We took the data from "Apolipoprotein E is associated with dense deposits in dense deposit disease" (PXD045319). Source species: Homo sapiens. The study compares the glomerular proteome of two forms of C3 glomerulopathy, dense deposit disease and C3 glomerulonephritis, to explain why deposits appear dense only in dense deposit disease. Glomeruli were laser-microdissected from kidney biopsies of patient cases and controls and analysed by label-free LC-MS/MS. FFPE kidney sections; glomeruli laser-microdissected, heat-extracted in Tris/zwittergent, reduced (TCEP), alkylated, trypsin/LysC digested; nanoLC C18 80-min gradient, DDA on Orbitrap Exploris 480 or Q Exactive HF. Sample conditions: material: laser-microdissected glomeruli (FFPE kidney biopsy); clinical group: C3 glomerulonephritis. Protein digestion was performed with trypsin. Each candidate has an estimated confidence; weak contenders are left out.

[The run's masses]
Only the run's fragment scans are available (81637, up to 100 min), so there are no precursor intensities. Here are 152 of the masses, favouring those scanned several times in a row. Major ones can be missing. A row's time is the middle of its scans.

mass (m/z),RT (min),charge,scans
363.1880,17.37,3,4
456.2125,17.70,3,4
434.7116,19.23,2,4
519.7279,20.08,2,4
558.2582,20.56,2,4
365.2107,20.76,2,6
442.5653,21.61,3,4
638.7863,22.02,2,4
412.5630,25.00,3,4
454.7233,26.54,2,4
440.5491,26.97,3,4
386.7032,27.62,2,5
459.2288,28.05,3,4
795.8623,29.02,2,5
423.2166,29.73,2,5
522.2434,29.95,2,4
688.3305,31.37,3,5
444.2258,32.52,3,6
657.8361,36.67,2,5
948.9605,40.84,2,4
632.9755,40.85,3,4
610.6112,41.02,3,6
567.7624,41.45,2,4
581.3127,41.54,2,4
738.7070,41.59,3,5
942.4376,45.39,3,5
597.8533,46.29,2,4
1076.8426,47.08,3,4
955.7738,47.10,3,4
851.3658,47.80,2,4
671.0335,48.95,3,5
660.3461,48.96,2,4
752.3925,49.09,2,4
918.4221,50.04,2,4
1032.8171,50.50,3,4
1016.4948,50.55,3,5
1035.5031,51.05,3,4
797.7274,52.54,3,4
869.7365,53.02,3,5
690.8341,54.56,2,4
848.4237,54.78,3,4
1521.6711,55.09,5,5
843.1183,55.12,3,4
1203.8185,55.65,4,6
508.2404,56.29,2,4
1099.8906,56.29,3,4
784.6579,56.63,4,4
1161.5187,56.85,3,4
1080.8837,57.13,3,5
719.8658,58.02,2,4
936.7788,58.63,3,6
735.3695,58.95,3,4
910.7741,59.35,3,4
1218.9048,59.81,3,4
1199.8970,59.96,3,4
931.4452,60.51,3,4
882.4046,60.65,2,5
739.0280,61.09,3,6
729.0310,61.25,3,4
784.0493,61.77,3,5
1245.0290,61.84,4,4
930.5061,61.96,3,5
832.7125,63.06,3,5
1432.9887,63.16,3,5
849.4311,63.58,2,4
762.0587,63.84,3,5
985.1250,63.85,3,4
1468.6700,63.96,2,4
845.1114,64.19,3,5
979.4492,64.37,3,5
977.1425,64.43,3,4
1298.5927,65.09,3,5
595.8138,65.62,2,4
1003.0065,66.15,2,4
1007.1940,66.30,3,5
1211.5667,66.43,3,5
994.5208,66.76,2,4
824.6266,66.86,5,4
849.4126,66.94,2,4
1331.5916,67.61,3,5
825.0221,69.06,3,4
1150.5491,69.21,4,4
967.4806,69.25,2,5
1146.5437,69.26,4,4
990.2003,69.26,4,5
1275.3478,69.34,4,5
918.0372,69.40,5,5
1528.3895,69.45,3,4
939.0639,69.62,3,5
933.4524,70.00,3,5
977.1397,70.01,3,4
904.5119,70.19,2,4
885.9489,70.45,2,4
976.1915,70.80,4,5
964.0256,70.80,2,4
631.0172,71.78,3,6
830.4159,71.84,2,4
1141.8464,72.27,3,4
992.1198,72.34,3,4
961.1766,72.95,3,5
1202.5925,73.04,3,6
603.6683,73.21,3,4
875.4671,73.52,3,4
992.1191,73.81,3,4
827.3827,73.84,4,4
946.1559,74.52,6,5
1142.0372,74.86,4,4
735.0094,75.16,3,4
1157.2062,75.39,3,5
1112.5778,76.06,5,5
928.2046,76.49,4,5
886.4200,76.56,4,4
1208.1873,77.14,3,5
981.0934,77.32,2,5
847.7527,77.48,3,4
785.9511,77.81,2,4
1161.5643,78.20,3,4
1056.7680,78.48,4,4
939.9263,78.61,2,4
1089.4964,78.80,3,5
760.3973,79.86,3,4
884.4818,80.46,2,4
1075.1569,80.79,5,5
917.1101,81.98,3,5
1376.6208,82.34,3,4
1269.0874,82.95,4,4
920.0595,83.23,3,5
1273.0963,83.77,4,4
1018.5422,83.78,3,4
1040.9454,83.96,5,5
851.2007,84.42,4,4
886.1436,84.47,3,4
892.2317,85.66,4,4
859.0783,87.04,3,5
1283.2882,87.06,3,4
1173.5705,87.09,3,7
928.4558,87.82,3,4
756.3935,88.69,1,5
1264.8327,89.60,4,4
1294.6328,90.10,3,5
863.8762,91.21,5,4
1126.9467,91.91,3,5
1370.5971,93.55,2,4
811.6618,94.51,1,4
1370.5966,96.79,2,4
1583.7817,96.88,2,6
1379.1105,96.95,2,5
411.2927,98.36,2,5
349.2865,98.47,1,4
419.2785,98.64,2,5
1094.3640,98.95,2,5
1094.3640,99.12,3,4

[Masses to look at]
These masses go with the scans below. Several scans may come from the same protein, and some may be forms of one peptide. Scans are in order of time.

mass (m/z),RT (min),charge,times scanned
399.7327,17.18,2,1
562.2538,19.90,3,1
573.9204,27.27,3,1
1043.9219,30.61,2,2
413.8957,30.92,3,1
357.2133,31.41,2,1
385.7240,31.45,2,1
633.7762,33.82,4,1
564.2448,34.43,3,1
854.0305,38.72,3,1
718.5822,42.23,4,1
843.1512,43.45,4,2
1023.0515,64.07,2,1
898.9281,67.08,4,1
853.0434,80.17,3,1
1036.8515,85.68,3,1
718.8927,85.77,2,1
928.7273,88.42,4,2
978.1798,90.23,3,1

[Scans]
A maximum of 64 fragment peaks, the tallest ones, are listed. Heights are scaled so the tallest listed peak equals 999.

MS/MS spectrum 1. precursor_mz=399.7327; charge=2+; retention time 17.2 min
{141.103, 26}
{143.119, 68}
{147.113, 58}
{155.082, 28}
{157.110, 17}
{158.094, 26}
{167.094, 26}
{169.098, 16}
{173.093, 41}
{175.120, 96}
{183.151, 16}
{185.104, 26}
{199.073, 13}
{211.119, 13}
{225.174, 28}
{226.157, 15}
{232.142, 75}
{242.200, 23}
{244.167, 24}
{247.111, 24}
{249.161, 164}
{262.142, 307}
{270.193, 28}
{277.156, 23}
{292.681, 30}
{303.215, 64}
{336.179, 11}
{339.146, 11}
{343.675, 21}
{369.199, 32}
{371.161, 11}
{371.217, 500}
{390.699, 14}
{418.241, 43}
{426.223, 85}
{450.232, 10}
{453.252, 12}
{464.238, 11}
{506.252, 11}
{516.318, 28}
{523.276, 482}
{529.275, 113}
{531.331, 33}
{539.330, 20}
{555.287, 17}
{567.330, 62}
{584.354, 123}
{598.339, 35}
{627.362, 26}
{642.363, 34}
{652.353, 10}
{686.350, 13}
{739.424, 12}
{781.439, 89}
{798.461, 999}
Possible identities:
#1 RIPAEGR: 0.90
From: Glyoxylate reductase/hydroxypyruvate reductase (GRHPR, Q9UBQ7)
Peak assignments:
798.461 precursor
529.275 y5
175.120 y1
232.142 y2
567.330 b5
642.363 y6
270.193 b2
158.094 y1-NH3
242.200 a2
157.110 y1-H2O

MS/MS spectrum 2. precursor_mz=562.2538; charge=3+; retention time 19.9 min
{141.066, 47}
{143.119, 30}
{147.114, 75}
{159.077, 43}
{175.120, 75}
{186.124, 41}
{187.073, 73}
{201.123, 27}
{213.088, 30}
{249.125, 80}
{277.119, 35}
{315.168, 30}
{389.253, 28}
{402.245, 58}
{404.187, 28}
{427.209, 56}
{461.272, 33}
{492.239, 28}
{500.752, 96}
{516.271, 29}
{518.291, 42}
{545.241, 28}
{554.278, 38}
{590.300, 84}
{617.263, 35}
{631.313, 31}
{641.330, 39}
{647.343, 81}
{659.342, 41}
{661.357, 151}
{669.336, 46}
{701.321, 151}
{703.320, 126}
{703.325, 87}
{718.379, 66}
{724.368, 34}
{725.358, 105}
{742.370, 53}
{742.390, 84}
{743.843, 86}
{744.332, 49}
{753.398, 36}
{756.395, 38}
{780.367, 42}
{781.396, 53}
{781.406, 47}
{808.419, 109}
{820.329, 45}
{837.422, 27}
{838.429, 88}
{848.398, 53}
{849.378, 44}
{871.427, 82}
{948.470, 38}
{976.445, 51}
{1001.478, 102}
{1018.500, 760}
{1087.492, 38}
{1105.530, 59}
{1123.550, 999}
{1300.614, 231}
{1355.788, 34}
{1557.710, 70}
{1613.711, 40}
Possible identities: no confident match

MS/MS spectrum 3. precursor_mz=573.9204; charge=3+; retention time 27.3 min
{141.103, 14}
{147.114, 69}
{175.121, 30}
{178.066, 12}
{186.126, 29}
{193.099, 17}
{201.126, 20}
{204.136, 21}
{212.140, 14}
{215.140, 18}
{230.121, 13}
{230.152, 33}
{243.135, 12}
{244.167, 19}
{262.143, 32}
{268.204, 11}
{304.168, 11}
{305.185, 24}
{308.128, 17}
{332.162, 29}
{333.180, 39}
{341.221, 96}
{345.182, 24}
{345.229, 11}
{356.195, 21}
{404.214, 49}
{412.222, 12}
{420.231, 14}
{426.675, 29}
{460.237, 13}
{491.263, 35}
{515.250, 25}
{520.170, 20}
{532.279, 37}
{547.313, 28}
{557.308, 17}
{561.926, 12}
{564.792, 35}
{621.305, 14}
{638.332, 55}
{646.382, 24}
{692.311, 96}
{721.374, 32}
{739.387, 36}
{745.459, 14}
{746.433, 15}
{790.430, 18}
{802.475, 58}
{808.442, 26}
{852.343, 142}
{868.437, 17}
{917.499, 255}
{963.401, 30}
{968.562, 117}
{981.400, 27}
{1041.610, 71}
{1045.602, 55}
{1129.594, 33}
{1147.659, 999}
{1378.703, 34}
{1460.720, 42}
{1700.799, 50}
Possible identities:
#1 (cam)-YKAAFTEC(cam)C(cam)QAADK: 0.65
#2 YK(cam)AAFTEC(cam)C(cam)QAADK: 0.05
From: Albumin (ALB, P02768), if the peptide is right
Peak assignments (top candidate):
852.343 y7
692.311 y6
147.114 y1
638.332 b5
404.214 y4
333.180 y3
532.279 y5
739.387 b6
491.263 b4
262.143 y2
721.374 b6-H2O
332.162 b2-NH3
426.675 y7^2
981.400 y8
515.250 y5-NH3
520.170 C(cam)C(cam)QA internal
868.437 b7
193.099 a1
621.305 b5-NH3
420.231 b3

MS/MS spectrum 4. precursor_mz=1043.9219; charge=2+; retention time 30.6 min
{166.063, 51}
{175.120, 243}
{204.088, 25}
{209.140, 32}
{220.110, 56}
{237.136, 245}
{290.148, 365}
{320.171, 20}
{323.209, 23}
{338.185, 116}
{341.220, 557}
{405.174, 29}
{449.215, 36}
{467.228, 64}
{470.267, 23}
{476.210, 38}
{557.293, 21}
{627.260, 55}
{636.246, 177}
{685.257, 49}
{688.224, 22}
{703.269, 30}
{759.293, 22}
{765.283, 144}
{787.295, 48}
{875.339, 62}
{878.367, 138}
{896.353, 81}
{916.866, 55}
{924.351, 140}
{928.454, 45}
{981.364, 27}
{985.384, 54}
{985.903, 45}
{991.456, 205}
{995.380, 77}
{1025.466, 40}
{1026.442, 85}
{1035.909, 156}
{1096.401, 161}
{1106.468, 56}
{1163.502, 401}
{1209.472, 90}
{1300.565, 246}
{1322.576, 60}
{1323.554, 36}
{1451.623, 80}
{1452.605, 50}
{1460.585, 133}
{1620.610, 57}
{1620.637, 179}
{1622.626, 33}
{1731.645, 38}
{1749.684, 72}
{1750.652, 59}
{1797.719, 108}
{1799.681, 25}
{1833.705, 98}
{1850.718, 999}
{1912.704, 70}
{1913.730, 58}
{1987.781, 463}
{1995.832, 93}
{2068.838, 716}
Possible identities:
#1 VHTEC(cam)C(cam)HGDLLEC(cam)ADDR: 0.99
From: Albumin (ALB, P02768)
Peak assignments:
1850.718 y15
1987.781 y16
1163.502 y10
290.148 y2
1300.565 y11
237.136 b2
175.120 y1
991.456 y8
636.246 y5
1096.401 b9
765.283 y6
924.351 b7
878.367 y7
1460.585 y12
338.185 b3
1797.719 b15
1833.705 y15-NH3
1209.472 b10
896.353 a7
1451.623 b12
1749.684 y14
1912.704 b16
467.228 b4
875.339 y14^2
1322.576 b11
1620.610 y13
1106.468 y9
627.260 b5
916.866 y15-H2O^2
985.384 y16-H2O^2
787.295 b6
1731.645 y14-H2O
476.210 y4
449.215 b4-H2O
209.140 a2
405.174 y3
981.364 b8
759.293 a6
320.171 b3-H2O

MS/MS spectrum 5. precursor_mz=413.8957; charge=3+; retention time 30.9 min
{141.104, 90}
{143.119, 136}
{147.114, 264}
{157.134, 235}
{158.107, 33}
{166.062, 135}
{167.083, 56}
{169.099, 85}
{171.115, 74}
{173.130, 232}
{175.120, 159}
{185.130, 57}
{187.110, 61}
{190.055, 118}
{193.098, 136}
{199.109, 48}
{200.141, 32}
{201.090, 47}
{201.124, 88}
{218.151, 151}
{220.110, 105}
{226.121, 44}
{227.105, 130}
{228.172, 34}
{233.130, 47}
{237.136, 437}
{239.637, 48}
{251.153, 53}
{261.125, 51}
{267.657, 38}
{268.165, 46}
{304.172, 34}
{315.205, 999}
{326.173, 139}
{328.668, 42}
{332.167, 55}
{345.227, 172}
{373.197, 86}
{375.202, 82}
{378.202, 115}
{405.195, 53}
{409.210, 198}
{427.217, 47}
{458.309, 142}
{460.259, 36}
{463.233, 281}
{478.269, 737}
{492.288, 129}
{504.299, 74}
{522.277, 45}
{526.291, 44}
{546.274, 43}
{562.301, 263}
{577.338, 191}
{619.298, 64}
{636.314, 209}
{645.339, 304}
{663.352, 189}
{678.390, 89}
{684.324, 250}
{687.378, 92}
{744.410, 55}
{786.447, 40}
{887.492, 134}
Possible identities:
#1 VHPQ(deam)VTVYPAK: 0.98
From: HLA class II histocompatibility antigen, DR beta 3 chain (HLA-DRB3, P79483)
Peak assignments:
315.205 y3
478.269 y4
237.136 b2
645.339 b6-H2O
463.233 b4
147.114 y1
562.301 b5
577.338 y5
663.352 b6
218.151 y2
326.173 PQ(deam)V internal
227.105 PQ(deam) internal
141.104 PA-CO internal
678.390 y6
201.124 y2-NH3
373.197 b7-NH3^2
169.099 PA internal
744.410 b7-H2O
261.125 YP internal
199.109 PQ(deam)-CO internal
239.637 y4^2
233.130 YP-CO internal
526.291 PQ(deam)VTV internal
460.259 y4-H2O
158.107 y3^2
200.141 y2-H2O

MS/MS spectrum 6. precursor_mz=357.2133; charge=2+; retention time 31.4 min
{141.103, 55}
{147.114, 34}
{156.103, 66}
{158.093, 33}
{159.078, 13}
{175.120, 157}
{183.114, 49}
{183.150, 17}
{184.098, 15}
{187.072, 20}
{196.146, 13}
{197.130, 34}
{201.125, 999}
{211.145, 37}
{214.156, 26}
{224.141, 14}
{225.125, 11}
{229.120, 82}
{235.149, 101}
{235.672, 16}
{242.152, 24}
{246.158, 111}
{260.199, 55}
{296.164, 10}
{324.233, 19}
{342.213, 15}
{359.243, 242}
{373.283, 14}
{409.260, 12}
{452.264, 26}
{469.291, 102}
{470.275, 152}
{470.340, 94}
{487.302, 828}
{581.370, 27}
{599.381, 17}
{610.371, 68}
Possible identities:
#1 GGEPLLK: 0.90
From: Neprilysin (MME, P08473)
Peak assignments:
470.340 y4
260.199 y2
147.114 y1
581.370 y5-H2O
599.381 y5
235.672 y4^2
373.283 y3

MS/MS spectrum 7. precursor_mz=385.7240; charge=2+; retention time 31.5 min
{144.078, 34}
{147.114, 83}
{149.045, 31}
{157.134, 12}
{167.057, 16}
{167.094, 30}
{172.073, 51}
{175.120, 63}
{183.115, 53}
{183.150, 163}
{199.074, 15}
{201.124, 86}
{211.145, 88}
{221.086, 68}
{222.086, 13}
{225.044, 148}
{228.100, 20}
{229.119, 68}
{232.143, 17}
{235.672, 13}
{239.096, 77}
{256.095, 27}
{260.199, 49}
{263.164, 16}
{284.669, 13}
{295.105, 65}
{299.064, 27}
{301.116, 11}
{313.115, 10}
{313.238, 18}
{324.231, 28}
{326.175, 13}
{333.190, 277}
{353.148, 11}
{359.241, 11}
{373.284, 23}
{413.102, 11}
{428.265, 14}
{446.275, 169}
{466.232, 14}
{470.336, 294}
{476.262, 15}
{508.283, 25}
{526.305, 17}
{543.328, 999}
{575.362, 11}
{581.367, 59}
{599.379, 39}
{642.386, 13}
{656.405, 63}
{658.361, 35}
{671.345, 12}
Compared with scan 6, the neutral mass is about 57.02 Da heavier. Shared peaks include that scan's y1, y2, y3, y4, y4^2 and y5.
Possible identities:
#1 (cam)-GGEPLLK: 0.90
From: Neprilysin (MME, P08473)
Peak assignments:
470.336 y4
147.114 y1
656.405 y6
581.367 y5-H2O
172.073 b2
260.199 y2
599.379 y5
144.078 a2
324.231 PLL internal
373.284 y3
235.672 y4^2
301.116 b3

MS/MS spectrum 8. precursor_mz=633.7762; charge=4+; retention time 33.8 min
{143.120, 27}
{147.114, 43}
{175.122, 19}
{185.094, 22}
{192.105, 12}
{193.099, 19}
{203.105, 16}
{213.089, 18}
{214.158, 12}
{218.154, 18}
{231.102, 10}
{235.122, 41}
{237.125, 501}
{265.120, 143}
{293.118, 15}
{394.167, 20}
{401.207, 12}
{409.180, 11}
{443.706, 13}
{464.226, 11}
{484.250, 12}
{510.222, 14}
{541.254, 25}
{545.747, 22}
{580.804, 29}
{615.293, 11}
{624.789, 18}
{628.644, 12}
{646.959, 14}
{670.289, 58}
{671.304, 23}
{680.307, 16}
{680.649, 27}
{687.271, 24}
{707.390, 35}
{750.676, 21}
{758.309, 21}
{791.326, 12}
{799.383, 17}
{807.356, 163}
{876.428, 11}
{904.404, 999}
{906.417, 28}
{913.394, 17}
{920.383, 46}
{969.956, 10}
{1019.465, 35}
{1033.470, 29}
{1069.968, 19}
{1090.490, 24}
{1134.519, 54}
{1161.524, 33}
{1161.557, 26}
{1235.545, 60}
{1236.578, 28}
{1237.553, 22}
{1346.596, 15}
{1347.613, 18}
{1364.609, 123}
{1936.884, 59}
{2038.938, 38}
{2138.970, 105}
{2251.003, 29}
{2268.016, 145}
Possible identities:
#1 TYETTLEK(me)C(cam)C(cam)AAADPHEC(cam)YAK: 0.70
#2 TYETTLE(me)KC(cam)C(cam)AAADPHEC(cam)YAK: 0.20
From: Albumin (ALB, P02768)
Peak assignments (top candidate):
904.404 y7
237.125 a2
807.356 y6
2268.016 y19
265.120 b2
2138.970 y18
1936.884 y16
670.289 y5
1134.519 y19^2
147.114 y1
235.122 PH internal
1019.465 y17^2
1161.524 y10
2251.003 y19-NH3
541.254 y4
1090.490 y9
545.747 y9^2
185.094 DP-CO internal
394.167 b3
1069.968 y18^2
213.089 DP internal
218.154 y2
203.105 TT internal
293.118 YE internal
510.222 y8^2
443.706 y7-H2O^2
231.102 ET internal

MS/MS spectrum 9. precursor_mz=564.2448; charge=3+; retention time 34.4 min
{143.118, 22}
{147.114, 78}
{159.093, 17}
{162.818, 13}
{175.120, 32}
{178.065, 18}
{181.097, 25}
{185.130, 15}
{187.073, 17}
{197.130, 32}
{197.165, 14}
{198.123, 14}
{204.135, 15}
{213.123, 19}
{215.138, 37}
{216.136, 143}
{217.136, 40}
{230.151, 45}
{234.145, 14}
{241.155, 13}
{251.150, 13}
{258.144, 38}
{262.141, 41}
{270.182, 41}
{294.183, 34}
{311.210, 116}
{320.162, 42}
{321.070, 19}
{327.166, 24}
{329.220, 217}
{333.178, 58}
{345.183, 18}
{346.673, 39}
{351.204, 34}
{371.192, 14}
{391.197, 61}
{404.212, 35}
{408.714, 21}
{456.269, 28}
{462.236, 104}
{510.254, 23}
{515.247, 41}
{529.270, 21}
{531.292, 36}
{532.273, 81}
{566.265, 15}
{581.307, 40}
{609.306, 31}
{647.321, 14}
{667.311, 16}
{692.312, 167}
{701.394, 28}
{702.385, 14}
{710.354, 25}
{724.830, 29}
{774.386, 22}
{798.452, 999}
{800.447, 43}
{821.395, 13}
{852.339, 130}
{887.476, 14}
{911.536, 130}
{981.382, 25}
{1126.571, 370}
Possible identities:
#1 YK(fo)AAFTEC(cam)C(cam)QAADK: 0.80
#2 (fo)-YKAAFTEC(cam)C(cam)QAADK: 0.10
From: Albumin (ALB, P02768)
Peak assignments (top candidate):
692.312 y6
852.339 y7
462.236 b4
532.273 y5
147.114 y1
391.197 b3
333.178 y3
320.162 b2
515.247 y5-NH3
262.141 y2
581.307 a5
346.673 b6-H2O^2
404.212 y4
609.306 b5
710.354 b6
981.382 y8
821.395 b7-H2O

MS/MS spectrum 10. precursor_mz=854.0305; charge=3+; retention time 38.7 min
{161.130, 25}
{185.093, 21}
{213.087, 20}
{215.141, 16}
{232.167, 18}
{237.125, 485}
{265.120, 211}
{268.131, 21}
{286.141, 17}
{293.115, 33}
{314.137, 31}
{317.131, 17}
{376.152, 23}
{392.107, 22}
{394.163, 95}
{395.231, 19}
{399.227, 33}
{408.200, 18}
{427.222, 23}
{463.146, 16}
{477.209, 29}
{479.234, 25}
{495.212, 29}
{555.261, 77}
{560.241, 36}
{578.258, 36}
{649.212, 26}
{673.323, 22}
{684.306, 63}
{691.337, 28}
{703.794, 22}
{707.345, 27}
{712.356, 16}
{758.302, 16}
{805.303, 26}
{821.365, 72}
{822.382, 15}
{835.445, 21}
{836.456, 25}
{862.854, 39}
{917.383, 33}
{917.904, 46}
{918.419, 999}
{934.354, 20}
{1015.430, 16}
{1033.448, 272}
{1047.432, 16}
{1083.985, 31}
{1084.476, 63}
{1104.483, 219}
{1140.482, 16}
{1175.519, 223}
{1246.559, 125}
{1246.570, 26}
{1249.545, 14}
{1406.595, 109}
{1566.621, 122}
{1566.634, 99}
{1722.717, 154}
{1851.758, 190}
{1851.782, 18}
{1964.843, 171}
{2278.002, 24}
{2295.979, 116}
Possible identities:
#1 TYETTLEK(ac)C(cam)C(cam)AAADPHEC(cam)YAK: 0.20
#2 TYETTLEKC(cam)C(cam)AAADPHEC(cam)YAK(ac): 0.15
From: Albumin (ALB, P02768), if the peptide is right
Peak assignments (top candidate):
237.125 a2
1033.448 y17^2
265.120 b2
1851.758 y15
1964.843 y16
1722.717 y14
2295.979 y19
394.163 b3
917.383 y15-H2O^2
495.212 b4
691.337 b6-H2O
376.152 b3-H2O
392.107 C(cam)C(cam)A internal
463.146 C(cam)C(cam)AA internal
758.302 PHEC(cam)YA internal

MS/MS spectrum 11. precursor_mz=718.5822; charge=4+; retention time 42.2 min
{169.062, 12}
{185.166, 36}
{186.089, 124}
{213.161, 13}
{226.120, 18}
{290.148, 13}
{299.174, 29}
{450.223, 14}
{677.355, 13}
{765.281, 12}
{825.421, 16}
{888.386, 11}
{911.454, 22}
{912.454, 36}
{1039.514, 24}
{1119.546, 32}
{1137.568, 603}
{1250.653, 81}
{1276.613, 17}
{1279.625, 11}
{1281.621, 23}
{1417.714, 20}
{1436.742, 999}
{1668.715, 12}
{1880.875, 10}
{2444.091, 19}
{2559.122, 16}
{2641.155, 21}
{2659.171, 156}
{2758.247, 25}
Possible identities: no peptide assigned

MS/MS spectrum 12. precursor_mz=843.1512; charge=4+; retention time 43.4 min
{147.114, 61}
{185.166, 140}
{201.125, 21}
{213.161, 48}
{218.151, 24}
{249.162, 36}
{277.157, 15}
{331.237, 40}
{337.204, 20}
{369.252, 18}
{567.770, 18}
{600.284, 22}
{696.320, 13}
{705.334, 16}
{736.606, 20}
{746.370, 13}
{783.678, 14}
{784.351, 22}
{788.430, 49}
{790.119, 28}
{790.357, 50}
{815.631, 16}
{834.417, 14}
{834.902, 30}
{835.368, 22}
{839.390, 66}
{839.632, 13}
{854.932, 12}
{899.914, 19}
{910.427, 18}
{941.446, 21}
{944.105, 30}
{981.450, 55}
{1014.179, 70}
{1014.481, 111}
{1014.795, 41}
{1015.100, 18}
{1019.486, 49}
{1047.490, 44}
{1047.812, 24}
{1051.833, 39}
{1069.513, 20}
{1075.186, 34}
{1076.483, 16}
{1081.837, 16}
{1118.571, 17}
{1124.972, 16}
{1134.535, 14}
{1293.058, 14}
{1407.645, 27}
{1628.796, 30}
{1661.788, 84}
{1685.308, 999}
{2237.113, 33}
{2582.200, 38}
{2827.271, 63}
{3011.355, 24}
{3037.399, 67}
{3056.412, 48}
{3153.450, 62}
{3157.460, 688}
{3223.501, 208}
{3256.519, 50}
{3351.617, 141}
Possible identities: none found

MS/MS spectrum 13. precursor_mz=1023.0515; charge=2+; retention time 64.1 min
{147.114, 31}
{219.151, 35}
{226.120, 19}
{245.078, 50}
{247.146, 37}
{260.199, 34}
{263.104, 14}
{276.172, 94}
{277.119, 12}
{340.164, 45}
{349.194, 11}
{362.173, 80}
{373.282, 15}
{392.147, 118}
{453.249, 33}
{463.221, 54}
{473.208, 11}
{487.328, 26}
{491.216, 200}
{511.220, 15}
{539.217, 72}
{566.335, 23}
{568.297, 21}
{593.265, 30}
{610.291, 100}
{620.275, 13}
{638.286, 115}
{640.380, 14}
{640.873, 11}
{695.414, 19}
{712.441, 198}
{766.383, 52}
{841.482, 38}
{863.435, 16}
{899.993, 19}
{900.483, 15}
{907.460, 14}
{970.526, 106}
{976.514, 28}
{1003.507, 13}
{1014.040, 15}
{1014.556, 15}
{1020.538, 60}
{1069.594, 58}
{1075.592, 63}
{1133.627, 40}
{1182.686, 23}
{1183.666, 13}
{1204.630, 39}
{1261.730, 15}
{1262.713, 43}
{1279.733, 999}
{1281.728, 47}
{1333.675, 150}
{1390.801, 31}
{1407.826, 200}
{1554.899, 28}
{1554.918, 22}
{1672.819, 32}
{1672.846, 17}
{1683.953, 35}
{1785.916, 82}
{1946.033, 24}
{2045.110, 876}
Possible identities:
#1 VFDEFKPLVEEPQNLIK: 0.99
From: Albumin (ALB, P02768)
Peak assignments:
1279.733 y11
2045.110 precursor
491.216 b4
1407.826 y12
712.441 y6
1333.675 b11
392.147 FDE internal
638.286 b5
970.526 y8
610.291 a5
276.172 FK internal
1785.916 b15
362.173 b3
539.217 FDEF internal
1075.592 b9
1069.594 y9
463.221 a4
766.383 b6
245.078 DE internal
340.164 PQN internal
1262.713 y11-NH3
1204.630 b10
841.482 y7
247.146 b2
1683.953 y14
219.151 a2
260.199 y2
453.249 PQNL internal
1672.819 b14
147.114 y1
1390.801 y12-NH3
1554.899 y13
976.514 b8
487.328 y4
1946.033 y16
566.335 PQNLI internal
1182.686 y10
568.297 PLVEE internal
695.414 y6-NH3
226.120 PQ internal
899.993 y15^2
863.435 b7
1261.730 y11-H2O
373.282 y3
263.104 FD internal
620.275 b5-H2O
277.119 EF internal
473.208 b4-H2O

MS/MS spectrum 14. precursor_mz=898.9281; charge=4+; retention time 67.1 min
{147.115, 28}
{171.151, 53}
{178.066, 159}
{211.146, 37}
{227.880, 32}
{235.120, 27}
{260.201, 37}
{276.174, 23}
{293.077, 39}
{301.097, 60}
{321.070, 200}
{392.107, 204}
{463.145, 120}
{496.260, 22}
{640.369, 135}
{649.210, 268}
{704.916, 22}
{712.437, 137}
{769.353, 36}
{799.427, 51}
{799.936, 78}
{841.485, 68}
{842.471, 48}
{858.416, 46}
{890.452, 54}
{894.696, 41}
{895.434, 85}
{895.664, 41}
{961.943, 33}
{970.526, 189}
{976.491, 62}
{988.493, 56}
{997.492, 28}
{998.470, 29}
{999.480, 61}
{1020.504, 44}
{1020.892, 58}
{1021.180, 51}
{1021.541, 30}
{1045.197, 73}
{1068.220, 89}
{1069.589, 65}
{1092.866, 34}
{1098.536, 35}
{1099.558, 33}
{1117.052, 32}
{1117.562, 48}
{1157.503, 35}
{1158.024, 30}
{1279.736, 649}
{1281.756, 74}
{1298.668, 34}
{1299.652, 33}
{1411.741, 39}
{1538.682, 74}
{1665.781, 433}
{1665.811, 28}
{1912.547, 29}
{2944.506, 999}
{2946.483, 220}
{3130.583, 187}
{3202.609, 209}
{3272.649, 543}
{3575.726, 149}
Possible identities:
#1 C(cam)C(cam)AAADPHEC(cam)YAK(me)VFDEFKPLVEEPQNLIK: 0.25
#2 C(cam)C(cam)AAADPHE(me)C(cam)YAKVFDEFKPLVEEPQNLIK: 0.05
From: Albumin (ALB, P02768), if the peptide is right
Peak assignments (top candidate):
2944.506 y24
1279.736 y11
3272.649 y28
649.210 b6
392.107 b3
321.070 b2
970.526 y8
3130.583 y26
712.437 y6
640.369 y11^2
463.145 b4
841.485 y7
1069.589 y9
842.471 y14^2
1020.504 y25^3
293.077 a2
211.146 PL internal
260.201 y2
1157.503 b19^2
147.115 y1
235.120 PH internal
276.174 FK internal

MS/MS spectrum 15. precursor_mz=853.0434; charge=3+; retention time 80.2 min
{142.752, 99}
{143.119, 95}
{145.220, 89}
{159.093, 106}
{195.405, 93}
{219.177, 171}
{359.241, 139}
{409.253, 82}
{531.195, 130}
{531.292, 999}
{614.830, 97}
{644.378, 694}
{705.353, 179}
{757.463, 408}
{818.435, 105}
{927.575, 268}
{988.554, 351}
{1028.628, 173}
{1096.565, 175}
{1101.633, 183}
Possible identities:
#1 EGWEC(cam)VFC(cam)GDEC(cam)TGLLLGDLAR: 0.90
From: Laminin subunit alpha-2 (LAMA2, P24043)
Peak assignments:
531.292 y5
644.378 y6
757.463 y7
927.575 y9
1028.628 y10
359.241 y3
159.093 immonium W

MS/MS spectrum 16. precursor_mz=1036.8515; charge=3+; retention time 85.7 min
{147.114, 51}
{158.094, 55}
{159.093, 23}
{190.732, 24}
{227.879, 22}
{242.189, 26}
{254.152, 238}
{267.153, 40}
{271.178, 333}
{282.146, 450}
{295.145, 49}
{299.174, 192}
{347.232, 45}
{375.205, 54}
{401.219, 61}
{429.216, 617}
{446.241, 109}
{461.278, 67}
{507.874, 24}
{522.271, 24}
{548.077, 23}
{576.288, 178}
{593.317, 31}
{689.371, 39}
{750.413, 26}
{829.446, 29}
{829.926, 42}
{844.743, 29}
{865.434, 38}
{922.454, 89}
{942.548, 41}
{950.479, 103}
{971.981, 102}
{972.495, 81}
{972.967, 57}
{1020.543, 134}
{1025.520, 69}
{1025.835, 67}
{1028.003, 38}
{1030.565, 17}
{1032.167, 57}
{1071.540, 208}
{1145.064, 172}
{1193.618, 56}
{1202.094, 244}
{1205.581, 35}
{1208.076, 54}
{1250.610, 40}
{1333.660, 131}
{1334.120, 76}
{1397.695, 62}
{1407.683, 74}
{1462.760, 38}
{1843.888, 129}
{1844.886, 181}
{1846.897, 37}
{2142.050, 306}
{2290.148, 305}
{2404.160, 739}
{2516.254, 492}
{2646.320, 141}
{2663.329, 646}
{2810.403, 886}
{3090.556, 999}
Possible identities: not identified

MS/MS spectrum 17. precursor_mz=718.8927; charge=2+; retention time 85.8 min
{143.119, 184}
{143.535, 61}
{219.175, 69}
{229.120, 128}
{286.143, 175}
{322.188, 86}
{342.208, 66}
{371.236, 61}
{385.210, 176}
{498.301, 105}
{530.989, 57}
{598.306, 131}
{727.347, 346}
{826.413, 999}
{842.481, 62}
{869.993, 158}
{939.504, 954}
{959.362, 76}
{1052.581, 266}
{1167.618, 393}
Possible identities:
#1 VGLDLLVEFEFR: 0.99
From: Laminin subunit alpha-2 (LAMA2, P24043)
Peak assignments:
826.413 y6
939.504 y7
1167.618 y9
727.347 y5
1052.581 y8
385.210 b4
286.143 GLD internal
598.306 y4
229.120 LD internal
498.301 b5
322.188 y2
342.208 LDL internal

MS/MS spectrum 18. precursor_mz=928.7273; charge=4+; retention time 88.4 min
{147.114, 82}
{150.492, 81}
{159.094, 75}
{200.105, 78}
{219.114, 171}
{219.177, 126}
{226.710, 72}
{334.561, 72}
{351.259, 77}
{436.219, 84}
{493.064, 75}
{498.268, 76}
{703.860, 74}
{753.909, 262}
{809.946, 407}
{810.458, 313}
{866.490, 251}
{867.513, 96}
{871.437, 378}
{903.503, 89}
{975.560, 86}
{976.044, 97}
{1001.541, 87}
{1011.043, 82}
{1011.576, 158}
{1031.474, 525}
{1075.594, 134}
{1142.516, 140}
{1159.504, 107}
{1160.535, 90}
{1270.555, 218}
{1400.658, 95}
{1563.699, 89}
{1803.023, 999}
Possible identities:
#1 FK(me)DLGEENFKALVLIAFAQYLQQC(cam)PFEDHVK: 0.15
#2 FKDLGEENFK(me)ALVLIAFAQYLQQC(cam)PFEDHVK: 0.15
From: Albumin (ALB, P02768), if the peptide is right
Peak assignments (top candidate):
1803.023 b16
1031.474 y8
809.946 b14^2
871.437 y7
866.490 b15^2
1270.555 y10-NH3
219.114 AF internal
1142.516 y9-NH3
1159.504 y9
1400.658 y11
1563.699 y12
436.219 y7^2
147.114 y1
1011.043 b18^2
200.105 AQ internal
498.268 y4
703.860 b12^2

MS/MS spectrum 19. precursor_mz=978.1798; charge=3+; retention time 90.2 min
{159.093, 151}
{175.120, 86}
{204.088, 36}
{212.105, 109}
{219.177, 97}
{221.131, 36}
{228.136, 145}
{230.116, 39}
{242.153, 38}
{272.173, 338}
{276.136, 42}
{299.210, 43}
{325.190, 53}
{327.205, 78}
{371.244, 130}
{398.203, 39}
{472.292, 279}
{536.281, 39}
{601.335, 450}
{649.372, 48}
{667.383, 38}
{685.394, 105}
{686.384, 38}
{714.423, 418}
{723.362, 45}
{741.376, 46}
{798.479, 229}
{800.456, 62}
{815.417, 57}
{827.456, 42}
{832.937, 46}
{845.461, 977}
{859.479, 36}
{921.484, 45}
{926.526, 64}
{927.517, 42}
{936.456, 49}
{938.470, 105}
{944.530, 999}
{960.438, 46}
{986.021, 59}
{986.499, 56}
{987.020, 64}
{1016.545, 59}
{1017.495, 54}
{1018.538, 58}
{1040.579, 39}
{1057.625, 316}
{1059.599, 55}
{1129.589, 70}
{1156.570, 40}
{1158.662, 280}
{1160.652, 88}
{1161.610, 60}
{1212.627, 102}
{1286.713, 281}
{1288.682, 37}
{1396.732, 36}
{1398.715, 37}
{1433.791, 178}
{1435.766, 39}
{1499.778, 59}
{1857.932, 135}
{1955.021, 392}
Possible identities:
#1 AGVVSTGLIQNGDWTFQTLVMLETVPR: 0.99
From: HLA class II histocompatibility antigen, DR beta 3 chain (HLA-DRB3, P79483) (or a close relative)
Peak assignments:
944.530 y8
845.461 y7
601.335 y5
714.423 y6
272.173 y2
1057.625 y9
1286.713 y11
1158.662 y10
472.292 y4
798.479 b9
1433.791 y12
159.093 immonium W
228.136 b3
1857.932 b18-H2O
371.244 y3
212.105 QT-H2O internal
685.394 b8
938.470 y16-NH3^2
1212.627 b13
175.120 y1
327.205 b4
926.526 b10
1499.778 b15
299.210 a4
827.456 y7-H2O
276.136 FQ internal
230.116 QT internal
1040.579 b11
242.153 IQ internal
667.383 b8-H2O
1398.715 b14

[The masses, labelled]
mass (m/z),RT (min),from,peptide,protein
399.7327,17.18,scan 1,RIPAEGR,GRHPR
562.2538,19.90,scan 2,unassigned,-
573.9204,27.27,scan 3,(cam)-YKAAFTEC(cam)C(cam)QAADK (uncertain),"ALB, if the peptide is right"
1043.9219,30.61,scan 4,VHTEC(cam)C(cam)HGDLLEC(cam)ADDR,ALB
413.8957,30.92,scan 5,VHPQ(deam)VTVYPAK,HLA-DRB3
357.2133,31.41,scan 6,GGEPLLK,MME
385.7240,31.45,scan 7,(cam)-GGEPLLK,MME
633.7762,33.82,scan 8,TYETTLEK(me)C(cam)C(cam)AAADPHEC(cam)YAK (site uncertain),ALB
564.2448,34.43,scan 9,YK(fo)AAFTEC(cam)C(cam)QAADK (site uncertain),ALB
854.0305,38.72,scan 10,TYETTLEK(ac)C(cam)C(cam)AAADPHEC(cam)YAK (only a guess),"ALB, if the peptide is right"
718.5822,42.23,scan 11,unassigned,-
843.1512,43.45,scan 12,unassigned,-
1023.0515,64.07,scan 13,VFDEFKPLVEEPQNLIK,ALB
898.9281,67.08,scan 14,C(cam)C(cam)AAADPHEC(cam)YAK(me)VFDEFKPLVEEPQNLIK (only a guess),"ALB, if the peptide is right"
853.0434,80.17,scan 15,EGWEC(cam)VFC(cam)GDEC(cam)TGLLLGDLAR,LAMA2
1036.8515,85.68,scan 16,unassigned,-
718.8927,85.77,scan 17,VGLDLLVEFEFR,LAMA2
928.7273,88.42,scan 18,FK(me)DLGEENFKALVLIAFAQYLQQC(cam)PFEDHVK (only a guess),"ALB, if the peptide is right"
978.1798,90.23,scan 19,AGVVSTGLIQNGDWTFQTLVMLETVPR,HLA-DRB3 (or a close relative)

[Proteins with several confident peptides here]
- Scans 4, 8, 9 and 13: 4 peptides of Albumin (ALB, P02768). These scans cover residues 185-198, 265-281 and 376-413 of its 609 residues. Scans 3, 10, 14 and 18 may belong here too.
- Scans 5 and 19: 2 peptides of HLA class II histocompatibility antigen, DR beta 3 chain (HLA-DRB3, P79483). These scans cover residues 124-134 and 169-195 of its 266 residues. 1 of the peptides could also come from a close relative.
- Scans 15 and 17: 2 peptides of Laminin subunit alpha-2 (LAMA2, P24043). These scans cover residues 1567-1588 and 2958-2969 of its 3122 residues.